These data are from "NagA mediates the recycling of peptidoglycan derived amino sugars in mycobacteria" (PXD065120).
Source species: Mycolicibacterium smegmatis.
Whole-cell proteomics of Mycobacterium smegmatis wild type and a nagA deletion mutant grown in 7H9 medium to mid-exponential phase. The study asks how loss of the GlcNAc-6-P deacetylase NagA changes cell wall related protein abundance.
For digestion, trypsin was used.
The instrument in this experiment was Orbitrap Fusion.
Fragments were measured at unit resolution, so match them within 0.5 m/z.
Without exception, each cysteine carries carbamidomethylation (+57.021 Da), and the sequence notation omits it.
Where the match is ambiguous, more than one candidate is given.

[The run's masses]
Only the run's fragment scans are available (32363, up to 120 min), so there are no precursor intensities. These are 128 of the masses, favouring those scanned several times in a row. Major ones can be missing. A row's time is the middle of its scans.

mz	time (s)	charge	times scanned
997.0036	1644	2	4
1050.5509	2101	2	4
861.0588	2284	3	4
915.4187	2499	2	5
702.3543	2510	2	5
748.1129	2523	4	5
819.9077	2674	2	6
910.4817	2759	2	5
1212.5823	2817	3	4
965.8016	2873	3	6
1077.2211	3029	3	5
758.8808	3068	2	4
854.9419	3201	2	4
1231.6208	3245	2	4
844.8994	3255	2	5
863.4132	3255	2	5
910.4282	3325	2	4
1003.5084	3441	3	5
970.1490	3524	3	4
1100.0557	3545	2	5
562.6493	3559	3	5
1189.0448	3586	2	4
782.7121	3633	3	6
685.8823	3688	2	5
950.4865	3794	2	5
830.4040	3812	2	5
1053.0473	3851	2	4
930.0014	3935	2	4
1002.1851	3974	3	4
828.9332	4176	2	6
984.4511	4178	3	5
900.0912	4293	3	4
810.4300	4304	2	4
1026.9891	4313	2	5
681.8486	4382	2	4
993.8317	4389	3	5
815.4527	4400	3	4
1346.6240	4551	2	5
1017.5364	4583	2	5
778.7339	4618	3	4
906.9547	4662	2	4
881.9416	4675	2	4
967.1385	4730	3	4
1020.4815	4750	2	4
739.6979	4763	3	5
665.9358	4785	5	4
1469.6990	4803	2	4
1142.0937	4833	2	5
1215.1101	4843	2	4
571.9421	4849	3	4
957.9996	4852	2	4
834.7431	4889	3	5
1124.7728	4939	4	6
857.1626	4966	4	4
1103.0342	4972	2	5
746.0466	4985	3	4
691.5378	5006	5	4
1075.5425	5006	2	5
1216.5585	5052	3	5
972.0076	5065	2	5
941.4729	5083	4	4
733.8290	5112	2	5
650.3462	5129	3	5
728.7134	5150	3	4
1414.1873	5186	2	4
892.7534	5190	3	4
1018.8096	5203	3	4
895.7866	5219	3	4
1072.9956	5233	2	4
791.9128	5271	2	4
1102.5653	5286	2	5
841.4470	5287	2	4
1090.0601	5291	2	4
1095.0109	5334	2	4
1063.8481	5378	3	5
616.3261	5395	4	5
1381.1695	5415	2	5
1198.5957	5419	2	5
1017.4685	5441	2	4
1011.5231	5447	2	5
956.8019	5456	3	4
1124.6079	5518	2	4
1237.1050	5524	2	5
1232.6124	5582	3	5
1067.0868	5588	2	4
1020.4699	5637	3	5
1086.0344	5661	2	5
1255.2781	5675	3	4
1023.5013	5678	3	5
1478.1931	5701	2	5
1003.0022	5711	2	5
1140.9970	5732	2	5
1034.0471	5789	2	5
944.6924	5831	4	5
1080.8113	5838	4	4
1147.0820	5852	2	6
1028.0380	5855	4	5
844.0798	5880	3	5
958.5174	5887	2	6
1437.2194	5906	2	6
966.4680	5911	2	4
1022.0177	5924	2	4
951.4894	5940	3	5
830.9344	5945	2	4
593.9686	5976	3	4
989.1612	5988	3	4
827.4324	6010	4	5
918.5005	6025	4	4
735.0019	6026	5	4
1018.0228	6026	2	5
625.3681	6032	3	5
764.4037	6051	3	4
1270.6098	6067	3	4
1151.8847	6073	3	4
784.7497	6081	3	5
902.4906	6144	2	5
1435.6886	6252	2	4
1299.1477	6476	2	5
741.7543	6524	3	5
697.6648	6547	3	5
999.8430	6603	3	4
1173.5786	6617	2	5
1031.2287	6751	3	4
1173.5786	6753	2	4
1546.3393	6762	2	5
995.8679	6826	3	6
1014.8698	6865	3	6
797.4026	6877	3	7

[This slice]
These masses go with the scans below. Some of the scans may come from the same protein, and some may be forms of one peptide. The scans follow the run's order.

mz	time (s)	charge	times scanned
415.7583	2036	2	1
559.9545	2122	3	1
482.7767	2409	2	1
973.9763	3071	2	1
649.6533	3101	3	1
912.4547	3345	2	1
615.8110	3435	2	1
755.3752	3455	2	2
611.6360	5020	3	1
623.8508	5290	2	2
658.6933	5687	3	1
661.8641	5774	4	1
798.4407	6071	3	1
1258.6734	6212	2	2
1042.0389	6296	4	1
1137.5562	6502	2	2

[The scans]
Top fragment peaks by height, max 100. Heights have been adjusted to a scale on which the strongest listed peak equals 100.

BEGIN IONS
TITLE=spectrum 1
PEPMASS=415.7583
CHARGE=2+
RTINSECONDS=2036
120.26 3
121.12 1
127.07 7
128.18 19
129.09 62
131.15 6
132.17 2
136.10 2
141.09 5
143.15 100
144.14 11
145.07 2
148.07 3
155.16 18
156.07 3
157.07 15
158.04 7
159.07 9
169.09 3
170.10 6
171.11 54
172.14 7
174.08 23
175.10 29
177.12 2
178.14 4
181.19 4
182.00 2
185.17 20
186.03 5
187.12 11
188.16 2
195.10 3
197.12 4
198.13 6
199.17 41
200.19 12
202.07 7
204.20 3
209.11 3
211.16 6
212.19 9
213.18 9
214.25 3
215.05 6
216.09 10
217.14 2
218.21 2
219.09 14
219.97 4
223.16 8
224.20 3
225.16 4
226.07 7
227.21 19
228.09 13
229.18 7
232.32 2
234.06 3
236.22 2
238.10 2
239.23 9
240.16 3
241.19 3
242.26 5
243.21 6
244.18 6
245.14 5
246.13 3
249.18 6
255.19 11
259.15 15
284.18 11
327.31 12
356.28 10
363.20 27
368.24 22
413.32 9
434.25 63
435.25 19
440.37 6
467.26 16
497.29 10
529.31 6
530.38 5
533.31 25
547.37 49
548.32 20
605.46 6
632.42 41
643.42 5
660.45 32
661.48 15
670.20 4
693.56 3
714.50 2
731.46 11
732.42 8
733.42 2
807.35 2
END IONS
Matched peaks:
143.15 → a2
434.25 → y4
171.11 → b2
547.37 → y5
660.45 → y6
175.10 → y1
548.32 → y5 isotope
435.25 → y4 isotope
259.15 → y2-NH3
157.07 → y1-H2O
661.48 → y6 isotope
731.46 → y7
284.18 → b3
529.31 → y5-H2O
643.42 → y6-NH3
Peptide matches:
1) VAILSATR	0.95
Protein: Acyl-CoA synthetase (MSMEG_4254, A0R042)

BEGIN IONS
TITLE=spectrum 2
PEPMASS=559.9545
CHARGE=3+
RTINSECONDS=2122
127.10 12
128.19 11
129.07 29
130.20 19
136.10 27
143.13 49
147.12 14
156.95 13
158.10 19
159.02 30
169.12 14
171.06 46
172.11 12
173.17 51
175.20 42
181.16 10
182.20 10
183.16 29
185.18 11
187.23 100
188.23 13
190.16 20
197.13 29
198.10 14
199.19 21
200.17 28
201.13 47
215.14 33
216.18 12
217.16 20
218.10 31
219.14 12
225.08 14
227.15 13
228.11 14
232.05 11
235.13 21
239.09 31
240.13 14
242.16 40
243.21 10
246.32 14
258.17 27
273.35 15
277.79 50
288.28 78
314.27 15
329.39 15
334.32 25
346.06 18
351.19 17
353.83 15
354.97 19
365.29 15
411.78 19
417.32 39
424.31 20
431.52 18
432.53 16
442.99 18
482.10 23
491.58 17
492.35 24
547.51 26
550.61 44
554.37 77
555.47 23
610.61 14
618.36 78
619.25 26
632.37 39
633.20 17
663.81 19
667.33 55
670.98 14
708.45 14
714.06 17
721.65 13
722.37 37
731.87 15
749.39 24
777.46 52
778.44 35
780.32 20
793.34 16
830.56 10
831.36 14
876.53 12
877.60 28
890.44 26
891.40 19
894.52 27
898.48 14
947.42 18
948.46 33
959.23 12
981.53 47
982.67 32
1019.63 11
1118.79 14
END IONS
Matched peaks:
288.28 → y2
554.37 → y4
667.33 → y5 or y11++
277.79 → y4++
981.53 → y8
175.20 → y1
417.32 → y3
982.67 → y8 isotope
218.10 → b2
894.52 → y7
555.47 → y4 isotope
190.16 → a2
491.58 → y8++
610.61 → y10++
898.48 → b8
Peptide matches:
1) GCQLTHSNLLHEIR	0.99
Protein: Acyl-CoA synthetase (MSMEG_4254, A0R042)

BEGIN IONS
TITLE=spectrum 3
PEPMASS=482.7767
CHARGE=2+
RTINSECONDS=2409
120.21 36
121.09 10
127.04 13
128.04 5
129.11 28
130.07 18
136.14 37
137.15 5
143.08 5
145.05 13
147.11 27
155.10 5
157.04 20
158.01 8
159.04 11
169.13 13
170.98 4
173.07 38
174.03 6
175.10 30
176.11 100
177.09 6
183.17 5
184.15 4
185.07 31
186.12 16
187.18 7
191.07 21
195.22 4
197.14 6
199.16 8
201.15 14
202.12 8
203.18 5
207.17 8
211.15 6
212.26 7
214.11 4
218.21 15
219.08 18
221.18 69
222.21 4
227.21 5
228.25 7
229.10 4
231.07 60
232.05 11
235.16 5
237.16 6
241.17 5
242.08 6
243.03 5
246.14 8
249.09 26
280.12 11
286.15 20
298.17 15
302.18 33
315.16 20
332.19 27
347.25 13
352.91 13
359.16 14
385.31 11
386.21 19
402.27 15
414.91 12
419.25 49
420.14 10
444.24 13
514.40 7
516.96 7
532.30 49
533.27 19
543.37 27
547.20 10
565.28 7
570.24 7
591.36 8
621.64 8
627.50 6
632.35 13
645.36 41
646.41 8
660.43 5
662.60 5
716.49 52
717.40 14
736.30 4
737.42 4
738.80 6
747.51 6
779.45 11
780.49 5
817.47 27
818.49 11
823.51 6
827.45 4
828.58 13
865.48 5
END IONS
Matched peaks:
221.18 → a2
231.07 → b2-H2O
716.49 → y7
419.25 → y4
532.30 → y5
645.36 → y6
302.18 → b3-H2O
129.11 → y1-H2O
147.11 → y1
817.47 → y8
332.19 → y3
249.09 → b2
315.16 → y3-NH3
533.27 → y5 isotope
218.21 → y2
717.40 → y7 isotope
201.15 → y2-NH3 or y4-H2O++
420.14 → y4 isotope
646.41 → y6 isotope
747.51 → b7
Peptide matches:
1) FTALLSNAK	0.99
Protein: Phosphoglycerate kinase (pgk, A0QWW3)

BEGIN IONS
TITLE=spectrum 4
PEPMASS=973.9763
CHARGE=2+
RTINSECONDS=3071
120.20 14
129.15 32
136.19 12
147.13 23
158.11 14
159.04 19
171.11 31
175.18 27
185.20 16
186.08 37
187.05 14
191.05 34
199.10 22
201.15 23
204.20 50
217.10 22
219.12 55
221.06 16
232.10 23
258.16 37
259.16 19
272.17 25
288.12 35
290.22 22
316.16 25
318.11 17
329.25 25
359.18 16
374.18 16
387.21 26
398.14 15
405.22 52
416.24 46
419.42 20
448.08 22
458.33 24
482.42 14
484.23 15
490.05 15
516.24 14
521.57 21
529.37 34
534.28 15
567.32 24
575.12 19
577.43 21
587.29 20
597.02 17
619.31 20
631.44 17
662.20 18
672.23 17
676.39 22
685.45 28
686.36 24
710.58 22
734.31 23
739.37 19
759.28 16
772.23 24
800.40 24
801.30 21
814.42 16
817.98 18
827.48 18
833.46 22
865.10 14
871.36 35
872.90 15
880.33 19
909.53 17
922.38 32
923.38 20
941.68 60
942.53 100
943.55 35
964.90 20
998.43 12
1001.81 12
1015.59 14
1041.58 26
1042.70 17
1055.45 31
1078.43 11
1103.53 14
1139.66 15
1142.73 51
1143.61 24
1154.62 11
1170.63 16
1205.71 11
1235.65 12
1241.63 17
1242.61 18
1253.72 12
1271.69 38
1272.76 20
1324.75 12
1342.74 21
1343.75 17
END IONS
Matched peaks:
942.53 → y9
219.12 → b2
405.22 → b4
1142.73 → y11
204.20 → y2
416.24 → y4
1271.69 → y12
186.08 → y2-H2O
871.36 → y8
943.55 → y9 isotope
529.37 → y5
191.05 → a2
129.15 → y1-H2O
685.45 → y6
387.21 → b4-H2O
1041.58 → y10
272.17 → b3-H2O
1143.61 → y11 isotope
800.40 → y7
147.13 → y1
201.15 → b2-H2O
676.39 → b7
290.22 → b3
521.57 → y10++
1342.74 → y13
587.29 → b6-H2O
1272.76 → y12 isotope
1042.70 → y10 isotope
1343.75 → y13 isotope
865.10 → y17++
1253.72 → y12-H2O
1324.75 → y13-H2O
Peptide matches:
1) FAADAEAETVAADRIPDGK	0.99
Protein: Phosphoglycerate kinase (pgk, A0QWW3)

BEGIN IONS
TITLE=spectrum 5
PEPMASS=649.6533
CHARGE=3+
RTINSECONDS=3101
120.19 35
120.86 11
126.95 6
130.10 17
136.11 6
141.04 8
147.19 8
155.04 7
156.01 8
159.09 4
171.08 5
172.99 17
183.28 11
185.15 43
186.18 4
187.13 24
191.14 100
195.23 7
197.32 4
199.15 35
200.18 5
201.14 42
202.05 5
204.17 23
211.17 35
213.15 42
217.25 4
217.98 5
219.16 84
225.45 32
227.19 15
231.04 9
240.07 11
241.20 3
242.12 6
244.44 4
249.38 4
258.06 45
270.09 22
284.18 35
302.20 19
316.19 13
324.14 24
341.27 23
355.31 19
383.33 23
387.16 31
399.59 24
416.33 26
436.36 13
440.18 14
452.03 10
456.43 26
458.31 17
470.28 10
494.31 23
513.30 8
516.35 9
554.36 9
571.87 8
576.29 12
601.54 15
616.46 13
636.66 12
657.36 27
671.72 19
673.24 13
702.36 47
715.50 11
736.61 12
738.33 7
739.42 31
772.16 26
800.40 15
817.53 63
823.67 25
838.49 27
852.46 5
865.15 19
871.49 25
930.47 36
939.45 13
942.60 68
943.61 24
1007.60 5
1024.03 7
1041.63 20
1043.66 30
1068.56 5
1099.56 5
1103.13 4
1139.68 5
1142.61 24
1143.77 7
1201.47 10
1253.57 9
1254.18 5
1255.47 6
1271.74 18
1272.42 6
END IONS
The same neutral mass as scan 4, at another charge and at about the same time. Recurring here: scan 4's y4, y7, y8, y9, y10, y11, y12 and y17++.
Matched peaks:
191.14 → a2
219.16 → b2
942.60 → y9
201.14 → b2-H2O
120.19 → imm F
387.16 → b4-H2O
416.33 → y4
772.16 → y15++
871.49 → y8
187.13 → y2-NH3
943.61 → y9 isotope
1142.61 → y11
494.31 → b10-H2O++
204.17 → y2
1041.63 → y10
302.20 → y3-NH3
865.15 → y17++
1271.74 → y12
458.31 → b5-H2O
130.10 → y1-NH3
800.40 → y7
436.36 → y8++
636.66 → y12++
736.61 → y14++
147.19 → y1
571.87 → y11++
1143.77 → y11 isotope
Peptide matches:
1) FAADAEAETVAADRIPDGK	0.99
Protein: Phosphoglycerate kinase (pgk, A0QWW3)

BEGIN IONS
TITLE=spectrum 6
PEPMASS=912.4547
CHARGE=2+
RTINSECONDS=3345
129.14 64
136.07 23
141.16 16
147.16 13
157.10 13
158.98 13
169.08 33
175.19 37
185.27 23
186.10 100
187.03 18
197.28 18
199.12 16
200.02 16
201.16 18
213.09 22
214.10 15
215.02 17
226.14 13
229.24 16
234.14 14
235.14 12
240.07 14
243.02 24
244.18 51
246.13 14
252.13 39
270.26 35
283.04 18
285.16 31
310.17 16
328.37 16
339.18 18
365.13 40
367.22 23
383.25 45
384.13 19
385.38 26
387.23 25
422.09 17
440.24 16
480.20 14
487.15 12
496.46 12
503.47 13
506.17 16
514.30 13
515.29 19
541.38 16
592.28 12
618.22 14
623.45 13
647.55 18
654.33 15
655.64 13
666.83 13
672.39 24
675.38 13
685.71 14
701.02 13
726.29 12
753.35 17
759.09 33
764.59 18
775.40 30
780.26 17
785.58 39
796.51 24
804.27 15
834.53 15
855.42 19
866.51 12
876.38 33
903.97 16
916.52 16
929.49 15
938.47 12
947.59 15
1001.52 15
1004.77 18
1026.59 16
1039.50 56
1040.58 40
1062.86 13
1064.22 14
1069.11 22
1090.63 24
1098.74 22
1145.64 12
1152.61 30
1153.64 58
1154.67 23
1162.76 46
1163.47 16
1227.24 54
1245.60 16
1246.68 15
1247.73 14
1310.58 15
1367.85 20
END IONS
Matched peaks:
129.14 → y1-H2O
1039.50 → y10
244.18 → y2
1040.58 → y10 isotope
785.58 → b8
175.19 → b2
876.38 → y9
1152.61 → y11
775.40 → y8
387.23 → b4
672.39 → b7
136.07 → imm Y
541.38 → b6-H2O
440.24 → b5-H2O
654.33 → b7-H2O
157.10 → b2-H2O
226.14 → y2-H2O
147.16 → y1 or a2
Peptide matches:
1) SSDPATLIYTSGTTGQPK	0.90
Protein: Acyl-CoA synthetase (MSMEG_4254, A0R042)

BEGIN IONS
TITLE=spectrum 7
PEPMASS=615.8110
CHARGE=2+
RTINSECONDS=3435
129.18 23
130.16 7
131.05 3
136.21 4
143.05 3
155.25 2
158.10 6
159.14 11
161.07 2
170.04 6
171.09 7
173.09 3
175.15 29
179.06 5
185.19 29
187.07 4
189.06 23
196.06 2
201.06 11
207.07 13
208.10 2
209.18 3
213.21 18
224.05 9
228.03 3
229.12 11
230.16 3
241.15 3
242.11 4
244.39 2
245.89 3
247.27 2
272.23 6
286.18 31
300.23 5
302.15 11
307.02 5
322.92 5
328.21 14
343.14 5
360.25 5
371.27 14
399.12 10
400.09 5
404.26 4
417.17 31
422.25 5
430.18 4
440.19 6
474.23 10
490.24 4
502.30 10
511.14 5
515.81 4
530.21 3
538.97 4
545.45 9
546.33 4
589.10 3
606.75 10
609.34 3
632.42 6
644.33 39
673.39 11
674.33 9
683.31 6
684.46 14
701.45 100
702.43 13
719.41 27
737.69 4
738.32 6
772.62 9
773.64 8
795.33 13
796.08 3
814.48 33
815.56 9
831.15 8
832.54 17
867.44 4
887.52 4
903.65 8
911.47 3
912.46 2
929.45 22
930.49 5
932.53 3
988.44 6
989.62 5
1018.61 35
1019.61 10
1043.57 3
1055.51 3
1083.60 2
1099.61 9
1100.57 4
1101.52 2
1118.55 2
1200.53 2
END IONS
Matched peaks:
701.45 → y7
644.33 → y6
814.48 → y8
417.17 → b4
286.18 → y2-H2O
175.15 → y1
189.06 → b2
929.45 → y9
702.43 → y7 isotope
302.15 → b3
606.75 → p-H2O++
399.12 → b4-H2O
502.30 → a5
815.56 → y8 isotope
1099.61 → y11
171.09 → b2-H2O
683.31 → y7-H2O
158.10 → y1-NH3
930.49 → y9 isotope
490.24 → y4
1100.57 → y11 isotope
911.47 → y9-H2O
161.07 → a2
Peptide matches:
1) MGLDIGPGSVER	0.99
Protein: Phosphoglycerate kinase (pgk, A0QWW3)

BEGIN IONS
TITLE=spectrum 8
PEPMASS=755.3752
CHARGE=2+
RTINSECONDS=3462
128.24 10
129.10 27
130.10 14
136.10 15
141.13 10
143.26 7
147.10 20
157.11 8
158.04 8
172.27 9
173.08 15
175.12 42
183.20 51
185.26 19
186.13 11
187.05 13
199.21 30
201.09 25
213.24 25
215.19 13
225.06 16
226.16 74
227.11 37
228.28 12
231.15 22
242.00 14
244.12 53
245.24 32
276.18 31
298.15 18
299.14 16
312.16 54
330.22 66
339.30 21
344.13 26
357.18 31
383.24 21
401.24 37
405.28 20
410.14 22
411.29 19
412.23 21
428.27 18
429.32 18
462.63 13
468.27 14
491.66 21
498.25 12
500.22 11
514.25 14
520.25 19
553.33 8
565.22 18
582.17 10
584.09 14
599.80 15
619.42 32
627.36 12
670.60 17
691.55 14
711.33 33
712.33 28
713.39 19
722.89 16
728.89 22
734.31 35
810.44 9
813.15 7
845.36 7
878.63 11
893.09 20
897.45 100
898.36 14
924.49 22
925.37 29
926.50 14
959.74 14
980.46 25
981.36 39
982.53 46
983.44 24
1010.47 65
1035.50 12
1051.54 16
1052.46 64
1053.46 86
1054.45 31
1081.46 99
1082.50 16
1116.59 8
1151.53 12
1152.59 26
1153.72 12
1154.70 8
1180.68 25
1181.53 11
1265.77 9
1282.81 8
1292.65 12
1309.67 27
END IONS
Matched peaks:
897.45 → y7
1081.46 → y9
330.22 → b3
1010.47 → y8
312.16 → b3-H2O
183.20 → b2-H2O
175.12 → y1
401.24 → a4
734.31 → y6
619.42 → y5
276.18 → y2
1309.67 → y11
1180.68 → y10
201.09 → b2
405.28 → y3
520.25 → y4
1082.50 → y9 isotope
136.10 → imm Y
173.08 → a2
898.36 → y7 isotope
1292.65 → y11-NH3
500.22 → b5
1181.53 → y10 isotope
157.11 → y1-H2O
Peptide matches:
1) VTEVALYDVDETR	0.99
Protein: Glucosidase (MSMEG_0502, A0QPS6)

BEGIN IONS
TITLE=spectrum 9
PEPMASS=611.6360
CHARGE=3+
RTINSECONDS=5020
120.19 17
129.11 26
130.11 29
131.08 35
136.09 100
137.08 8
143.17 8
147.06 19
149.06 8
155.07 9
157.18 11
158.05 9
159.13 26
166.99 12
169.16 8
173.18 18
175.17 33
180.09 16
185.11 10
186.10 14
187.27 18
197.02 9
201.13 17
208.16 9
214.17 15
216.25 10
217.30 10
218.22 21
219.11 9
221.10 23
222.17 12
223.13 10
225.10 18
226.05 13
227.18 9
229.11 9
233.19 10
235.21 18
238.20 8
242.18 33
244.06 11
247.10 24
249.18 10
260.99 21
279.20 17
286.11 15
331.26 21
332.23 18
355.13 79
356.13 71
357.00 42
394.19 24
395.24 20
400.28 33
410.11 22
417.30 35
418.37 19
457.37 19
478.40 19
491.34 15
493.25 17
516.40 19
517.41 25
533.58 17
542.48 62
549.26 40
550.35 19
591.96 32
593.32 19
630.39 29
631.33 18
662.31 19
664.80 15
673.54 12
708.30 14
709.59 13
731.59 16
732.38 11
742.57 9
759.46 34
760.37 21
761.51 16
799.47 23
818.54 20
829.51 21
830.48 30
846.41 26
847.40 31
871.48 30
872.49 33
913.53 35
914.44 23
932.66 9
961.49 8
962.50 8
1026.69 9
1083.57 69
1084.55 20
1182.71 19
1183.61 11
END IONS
Matched peaks:
136.09 → imm Y
1083.57 → y9
542.48 → y9++
549.26 → y4
913.53 → y7
175.17 → y1
242.18 → b2
400.28 → y6++
591.96 → y10++
159.13 → imm W
914.44 → y7 isotope
799.47 → y6
1084.55 → y9 isotope
662.31 → y5 or b12-H2O++
1182.71 → y10
550.35 → y4 isotope
457.37 → y7++
225.10 → b2-NH3
214.17 → a2
673.54 → y11++
157.18 → y1-H2O
1183.61 → y10 isotope
Peptide matches:
1) IQMDYVGLNHLGWMR	0.99
Protein: Glucosidase (MSMEG_0502, A0QPS6)

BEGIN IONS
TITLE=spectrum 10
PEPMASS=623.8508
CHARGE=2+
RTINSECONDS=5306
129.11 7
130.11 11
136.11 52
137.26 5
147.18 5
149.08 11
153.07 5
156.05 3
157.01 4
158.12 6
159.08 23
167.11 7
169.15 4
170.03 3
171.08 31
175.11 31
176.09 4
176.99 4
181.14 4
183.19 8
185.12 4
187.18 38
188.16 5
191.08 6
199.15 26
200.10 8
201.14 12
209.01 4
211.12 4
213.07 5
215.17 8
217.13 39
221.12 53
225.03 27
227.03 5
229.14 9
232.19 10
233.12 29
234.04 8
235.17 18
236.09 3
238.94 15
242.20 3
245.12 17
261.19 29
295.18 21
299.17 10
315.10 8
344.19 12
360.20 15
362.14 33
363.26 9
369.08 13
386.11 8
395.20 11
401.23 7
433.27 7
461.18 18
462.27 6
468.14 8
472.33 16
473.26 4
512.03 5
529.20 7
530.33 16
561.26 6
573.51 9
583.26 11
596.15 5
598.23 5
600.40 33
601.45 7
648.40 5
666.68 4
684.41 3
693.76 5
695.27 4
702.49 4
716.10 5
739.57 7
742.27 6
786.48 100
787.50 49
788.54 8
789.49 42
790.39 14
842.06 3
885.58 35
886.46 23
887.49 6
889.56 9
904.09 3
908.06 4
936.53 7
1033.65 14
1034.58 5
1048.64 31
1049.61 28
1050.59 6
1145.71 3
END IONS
Matched peaks:
786.48 → y6
136.11 → imm Y
787.50 → y6 isotope
885.58 → y7
362.14 → b3
600.40 → y5
1048.64 → y8
171.08 → a2
175.11 → y1
199.15 → b2
886.46 → y7 isotope
159.08 → imm W
461.18 → b4
472.33 → y4
344.19 → b3-H2O
573.51 → y9++
363.26 → b3 isotope
401.23 → y3
601.45 → y5 isotope
433.27 → a4
158.12 → y1-NH3
462.27 → b4 isotope
473.26 → y4 isotope
181.14 → b2-H2O
1145.71 → y9
Peptide matches:
1) TPYVWQALIR	0.99
Protein: Glucosidase (MSMEG_0502, A0QPS6)

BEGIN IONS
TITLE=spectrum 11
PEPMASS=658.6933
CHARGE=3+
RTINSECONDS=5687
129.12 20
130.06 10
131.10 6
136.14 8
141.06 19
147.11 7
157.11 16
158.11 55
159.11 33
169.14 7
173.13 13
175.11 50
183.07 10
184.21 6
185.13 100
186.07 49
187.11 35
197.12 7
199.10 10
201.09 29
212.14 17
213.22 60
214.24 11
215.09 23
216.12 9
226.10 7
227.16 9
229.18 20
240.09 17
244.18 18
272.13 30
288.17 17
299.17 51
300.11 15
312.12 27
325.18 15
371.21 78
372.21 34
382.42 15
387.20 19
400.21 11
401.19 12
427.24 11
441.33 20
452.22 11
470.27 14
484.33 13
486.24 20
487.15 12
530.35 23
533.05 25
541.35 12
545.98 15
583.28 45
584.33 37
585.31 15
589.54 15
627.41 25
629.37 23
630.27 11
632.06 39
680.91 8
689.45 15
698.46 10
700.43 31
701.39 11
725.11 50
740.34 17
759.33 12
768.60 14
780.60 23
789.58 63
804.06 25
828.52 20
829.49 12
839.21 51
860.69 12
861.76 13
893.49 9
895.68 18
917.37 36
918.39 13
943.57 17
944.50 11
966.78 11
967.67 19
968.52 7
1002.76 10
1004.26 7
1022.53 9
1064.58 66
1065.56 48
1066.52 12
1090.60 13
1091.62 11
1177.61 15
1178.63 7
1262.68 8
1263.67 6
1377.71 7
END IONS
Matched peaks:
185.13 → a2
1064.58 → y9
213.22 → b2
175.11 → y1
1065.56 → y9 isotope
583.28 → b6
312.12 → y2 or b3
627.41 → y5
533.05 → y9++
441.33 → y3
967.67 → y8
740.34 → y6
1177.61 → y10
589.54 → y10++
484.33 → b5
427.24 → b4
698.46 → b7
1178.63 → y10 isotope
968.52 → y8 isotope
Peptide matches:
1) VLVDGVDVLPNLLADEHR	0.99
Protein: Glucosidase (MSMEG_0502, A0QPS6)

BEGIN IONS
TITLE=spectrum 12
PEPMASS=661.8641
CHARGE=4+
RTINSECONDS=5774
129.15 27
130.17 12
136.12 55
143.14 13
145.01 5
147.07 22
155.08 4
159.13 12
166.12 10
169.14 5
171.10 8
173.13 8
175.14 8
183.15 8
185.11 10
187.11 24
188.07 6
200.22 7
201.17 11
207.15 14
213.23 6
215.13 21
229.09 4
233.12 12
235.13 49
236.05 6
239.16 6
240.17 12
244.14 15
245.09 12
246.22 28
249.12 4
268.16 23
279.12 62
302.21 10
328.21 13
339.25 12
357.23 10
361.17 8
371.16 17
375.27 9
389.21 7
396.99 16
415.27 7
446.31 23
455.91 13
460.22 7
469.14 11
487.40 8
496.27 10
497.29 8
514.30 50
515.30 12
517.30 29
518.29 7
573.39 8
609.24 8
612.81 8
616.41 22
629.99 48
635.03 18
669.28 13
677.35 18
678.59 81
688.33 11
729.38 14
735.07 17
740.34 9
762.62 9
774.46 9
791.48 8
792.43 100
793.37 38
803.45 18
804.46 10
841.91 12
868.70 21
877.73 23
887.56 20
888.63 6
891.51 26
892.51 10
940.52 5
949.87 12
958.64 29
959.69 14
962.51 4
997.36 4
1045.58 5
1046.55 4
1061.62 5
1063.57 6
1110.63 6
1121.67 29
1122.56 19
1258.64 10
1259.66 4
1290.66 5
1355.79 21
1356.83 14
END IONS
Matched peaks:
792.43 → b7
678.59 → y13++
136.12 → imm Y
514.30 → b5
629.99 → y12++
793.37 → b7 isotope
958.64 → y10
1121.67 → y11
517.30 → y5
246.22 → y2
129.15 → y1-H2O or b2++
891.51 → b8
877.73 → y17++
446.31 → y4
616.41 → y6
147.07 → y1
1355.79 → y13
868.70 → y17-H2O++
887.56 → y9
1122.56 → y11 isotope
677.35 → b6 or b19+++
735.07 → y14++
396.99 → b7++
959.69 → y10 isotope
729.38 → y7
1356.83 → y13 isotope
328.21 → b3
339.25 → b6++
841.91 → y16++
515.30 → b5 isotope
240.17 → b2-NH3
892.51 → b8 isotope
357.23 → y3-H2O
1258.64 → y12 or y24++
375.27 → y3
774.46 → b7-H2O
762.62 → b14++
791.48 → y15++
518.29 → y5 isotope
415.27 → b4
888.63 → y9 isotope
239.16 → b2-H2O
1063.57 → b10
940.52 → y10-H2O
1045.58 → b10-H2O
962.51 → b9
Peptide matches:
1) KQASVYDVATLLPHYAGTLVAAEVK	0.99
Protein: Phosphoglycerate kinase (pgk, A0QWW3)

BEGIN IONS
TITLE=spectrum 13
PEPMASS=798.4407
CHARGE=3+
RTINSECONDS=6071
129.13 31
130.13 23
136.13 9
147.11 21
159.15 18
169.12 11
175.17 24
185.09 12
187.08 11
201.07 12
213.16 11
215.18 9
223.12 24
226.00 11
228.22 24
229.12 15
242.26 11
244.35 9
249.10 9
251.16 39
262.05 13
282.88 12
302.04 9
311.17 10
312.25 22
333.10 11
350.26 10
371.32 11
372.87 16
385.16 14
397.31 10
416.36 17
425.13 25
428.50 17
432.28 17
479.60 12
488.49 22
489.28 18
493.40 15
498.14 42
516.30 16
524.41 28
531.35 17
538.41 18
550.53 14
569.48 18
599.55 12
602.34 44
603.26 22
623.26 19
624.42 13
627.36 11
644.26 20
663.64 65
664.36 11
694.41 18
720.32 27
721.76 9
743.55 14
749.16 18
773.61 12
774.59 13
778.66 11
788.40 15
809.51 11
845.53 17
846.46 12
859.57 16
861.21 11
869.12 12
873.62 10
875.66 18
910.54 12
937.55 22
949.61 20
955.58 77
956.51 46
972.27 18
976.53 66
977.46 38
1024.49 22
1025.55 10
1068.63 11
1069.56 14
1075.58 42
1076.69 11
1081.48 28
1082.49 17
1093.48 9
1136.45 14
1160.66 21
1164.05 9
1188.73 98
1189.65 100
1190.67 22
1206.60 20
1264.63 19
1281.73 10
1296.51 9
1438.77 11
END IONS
Matched peaks:
1188.73 → b10
955.58 → y9
976.53 → b8
663.64 → b11++
956.51 → y9 isotope
1075.58 → b9
977.46 → b8 isotope
129.13 → a1 or y1-H2O
937.55 → y9-H2O
147.11 → y1
538.41 → b9++
432.28 → y4
531.35 → y5
262.05 → y2
627.36 → b5
333.10 → y3
242.26 → a2
1438.77 → b12
1068.63 → y10
1076.69 → b9 isotope
136.13 → imm Y
Peptide matches:
1) RLLDEYADVIHLPVDIVVADK	0.99
Protein: Phosphoglycerate kinase (pgk, A0QWW3)

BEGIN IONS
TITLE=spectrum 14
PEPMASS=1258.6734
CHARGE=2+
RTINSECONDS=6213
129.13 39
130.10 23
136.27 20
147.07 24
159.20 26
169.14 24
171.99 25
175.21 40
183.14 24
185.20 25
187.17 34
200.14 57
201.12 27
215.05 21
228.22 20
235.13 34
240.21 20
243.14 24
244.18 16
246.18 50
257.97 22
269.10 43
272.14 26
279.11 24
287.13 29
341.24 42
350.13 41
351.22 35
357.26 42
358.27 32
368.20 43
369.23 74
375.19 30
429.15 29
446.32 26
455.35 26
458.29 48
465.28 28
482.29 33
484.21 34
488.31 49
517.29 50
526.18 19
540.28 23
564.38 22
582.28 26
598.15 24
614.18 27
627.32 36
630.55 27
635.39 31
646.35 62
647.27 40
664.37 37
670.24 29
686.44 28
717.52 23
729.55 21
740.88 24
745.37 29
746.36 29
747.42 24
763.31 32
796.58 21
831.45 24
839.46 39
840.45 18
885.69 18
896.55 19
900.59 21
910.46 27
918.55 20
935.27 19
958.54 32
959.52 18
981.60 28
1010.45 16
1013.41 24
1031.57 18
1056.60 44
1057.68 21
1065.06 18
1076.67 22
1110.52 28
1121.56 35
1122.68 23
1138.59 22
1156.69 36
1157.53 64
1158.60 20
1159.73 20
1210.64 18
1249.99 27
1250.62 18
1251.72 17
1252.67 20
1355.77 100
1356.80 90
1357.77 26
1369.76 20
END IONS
Against scan 12, the neutral mass is about 128.10 Da lighter. Recurring here: that scan's y2, y3, y4, y5, y7, y10, y11 and y13. Moved by the same mass: that scan's b3 to 200.14 (b2 here), b4 to 287.13 (b3 here), b7 to 664.37 (b6 here), b8 to 763.31 (b7 here).
Matched peaks:
1355.77 → y13
1356.80 → y13 isotope
369.23 → b4-NH3
646.35 → b6-H2O
200.14 → b2
246.18 → y2
517.29 → y5
368.20 → b4-H2O
269.10 → b3-H2O
129.13 → y1-H2O
664.37 → b6
1121.56 → y11
958.54 → y10
763.31 → b7
375.19 → y3
287.13 → b3
746.36 → b7-NH3
745.37 → b7-H2O
446.32 → y4
147.07 → y1
183.14 → b2-NH3
1122.68 → y11 isotope
729.55 → y7
228.22 → y2-H2O
1031.57 → b10-NH3
959.52 → y10 isotope
Peptide matches:
1) QASVYDVATLLPHYAGTLVAAEVK	0.99
Protein: Phosphoglycerate kinase (pgk, A0QWW3)

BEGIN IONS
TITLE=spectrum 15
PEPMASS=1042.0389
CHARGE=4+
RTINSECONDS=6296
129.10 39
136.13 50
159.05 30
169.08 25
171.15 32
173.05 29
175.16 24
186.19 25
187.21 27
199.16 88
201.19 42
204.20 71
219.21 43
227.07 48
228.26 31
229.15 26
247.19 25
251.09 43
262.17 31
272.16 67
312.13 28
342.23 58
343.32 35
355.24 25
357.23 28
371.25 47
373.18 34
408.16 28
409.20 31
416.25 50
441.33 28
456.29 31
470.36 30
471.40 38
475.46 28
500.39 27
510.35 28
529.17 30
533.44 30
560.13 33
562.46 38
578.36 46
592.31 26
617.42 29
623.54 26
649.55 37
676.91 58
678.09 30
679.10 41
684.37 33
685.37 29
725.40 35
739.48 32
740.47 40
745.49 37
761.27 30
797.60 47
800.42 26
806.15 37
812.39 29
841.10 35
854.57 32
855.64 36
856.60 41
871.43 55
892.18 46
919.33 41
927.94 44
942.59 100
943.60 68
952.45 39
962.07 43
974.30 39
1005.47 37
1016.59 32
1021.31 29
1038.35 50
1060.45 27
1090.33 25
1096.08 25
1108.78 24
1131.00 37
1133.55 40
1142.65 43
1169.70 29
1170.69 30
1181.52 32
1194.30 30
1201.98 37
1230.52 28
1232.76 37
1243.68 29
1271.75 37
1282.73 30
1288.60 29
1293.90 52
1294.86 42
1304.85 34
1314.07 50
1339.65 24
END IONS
Against scan 5, this peptide measures about 2218.19 Da heavier. The peaks in common include that scan's y2, y4, y7, y8, y9, y11 and y12.
Matched peaks:
942.59 → y9
199.16 → a2
204.20 → y2
943.60 → y9 isotope
342.23 → b3
871.43 → y8
1038.35 → y20++
136.13 → imm Y
416.25 → y4
797.60 → b14++
1142.65 → y11
974.30 → y19++
129.10 → y1-H2O
1271.75 → y12
1131.00 → y22++
1282.73 → b11
1169.70 → b10
1230.52 → y24++
187.21 → y2-NH3
800.42 → y7
186.19 → y2-H2O
Peptide matches:
1) LLDEYADVIHLPVDIVVADKFAADAEAETVAADRIPDGK	0.99
Protein: Phosphoglycerate kinase (pgk, A0QWW3)

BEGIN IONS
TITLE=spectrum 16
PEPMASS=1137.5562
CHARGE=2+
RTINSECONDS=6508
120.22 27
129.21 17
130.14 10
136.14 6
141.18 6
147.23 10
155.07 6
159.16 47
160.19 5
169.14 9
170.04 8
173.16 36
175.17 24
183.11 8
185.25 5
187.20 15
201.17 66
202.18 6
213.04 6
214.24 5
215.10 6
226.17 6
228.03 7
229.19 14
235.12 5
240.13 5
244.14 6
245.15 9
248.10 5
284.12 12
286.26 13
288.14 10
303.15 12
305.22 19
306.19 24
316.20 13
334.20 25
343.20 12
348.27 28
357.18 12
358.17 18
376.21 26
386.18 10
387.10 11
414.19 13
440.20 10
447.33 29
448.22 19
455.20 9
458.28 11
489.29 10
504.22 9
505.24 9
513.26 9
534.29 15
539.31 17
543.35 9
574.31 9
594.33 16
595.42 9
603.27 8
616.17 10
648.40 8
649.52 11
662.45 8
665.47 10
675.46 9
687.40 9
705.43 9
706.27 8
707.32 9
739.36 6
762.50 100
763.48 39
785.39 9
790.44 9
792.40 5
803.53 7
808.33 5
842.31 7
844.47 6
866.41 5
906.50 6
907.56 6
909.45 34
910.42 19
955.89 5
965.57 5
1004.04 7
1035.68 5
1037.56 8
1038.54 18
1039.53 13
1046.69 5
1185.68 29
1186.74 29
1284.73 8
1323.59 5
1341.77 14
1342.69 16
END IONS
Matched peaks:
762.50 → y8
201.17 → b2
159.16 → imm W
763.48 → y8 isotope
173.16 → a2
909.45 → y9
1185.68 → y11
447.33 → y5
348.27 → b3
120.22 → imm F
376.21 → y4
910.42 → y9 isotope
305.22 → y3
1038.54 → y10
129.21 → y1-H2O
594.33 → y6
534.29 → b4
1341.77 → y13
1039.53 → y10 isotope
147.23 → y1
665.47 → y7
687.40 → b6-H2O
705.43 → b6
785.39 → b7-NH3
183.11 → b2-H2O
1284.73 → y12
1037.56 → y19++
248.10 → y2
Peptide matches:
1) TVFWNGPMGVFEFPAFAAGTK	0.99
Protein: Phosphoglycerate kinase (pgk, A0QWW3)

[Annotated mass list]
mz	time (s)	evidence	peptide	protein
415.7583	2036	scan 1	VAILSATR	Acyl-CoA synthetase (A0R042)
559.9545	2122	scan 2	GCQLTHSNLLHEIR	Acyl-CoA synthetase (A0R042)
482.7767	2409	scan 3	FTALLSNAK	pgk
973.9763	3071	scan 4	FAADAEAETVAADRIPDGK	pgk
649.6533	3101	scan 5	FAADAEAETVAADRIPDGK	pgk
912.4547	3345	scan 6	SSDPATLIYTSGTTGQPK	Acyl-CoA synthetase (A0R042)
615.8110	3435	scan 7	MGLDIGPGSVER	pgk
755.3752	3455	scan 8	VTEVALYDVDETR	Glucosidase (A0QPS6)
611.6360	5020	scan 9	IQMDYVGLNHLGWMR	Glucosidase (A0QPS6)
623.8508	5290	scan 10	TPYVWQALIR	Glucosidase (A0QPS6)
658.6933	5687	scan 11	VLVDGVDVLPNLLADEHR	Glucosidase (A0QPS6)
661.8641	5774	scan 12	KQASVYDVATLLPHYAGTLVAAEVK	pgk
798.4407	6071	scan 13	RLLDEYADVIHLPVDIVVADK	pgk
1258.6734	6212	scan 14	QASVYDVATLLPHYAGTLVAAEVK	pgk
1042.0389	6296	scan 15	LLDEYADVIHLPVDIVVADKFAADAEAETVAADRIPDGK	pgk
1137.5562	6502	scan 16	TVFWNGPMGVFEFPAFAAGTK	pgk

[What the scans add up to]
- Scans 1, 2 and 6: 3 peptides of Acyl-CoA synthetase (MSMEG_4254, A0R042). These scans cover residues 73-80 and 180-211 of its 599 residues.
- Scans 3, 4, 5, 7, 12, 13, 14, 15 and 16: 8 peptides of Phosphoglycerate kinase (pgk, A0QWW3). These scans cover residues 167-191 and 263-344 of its 408 residues.
- Scans 8, 9, 10 and 11: 4 peptides of Glucosidase (MSMEG_0502, A0QPS6). These scans cover residues 13-22, 29-41, 186-200 and 202-219 of its 458 residues.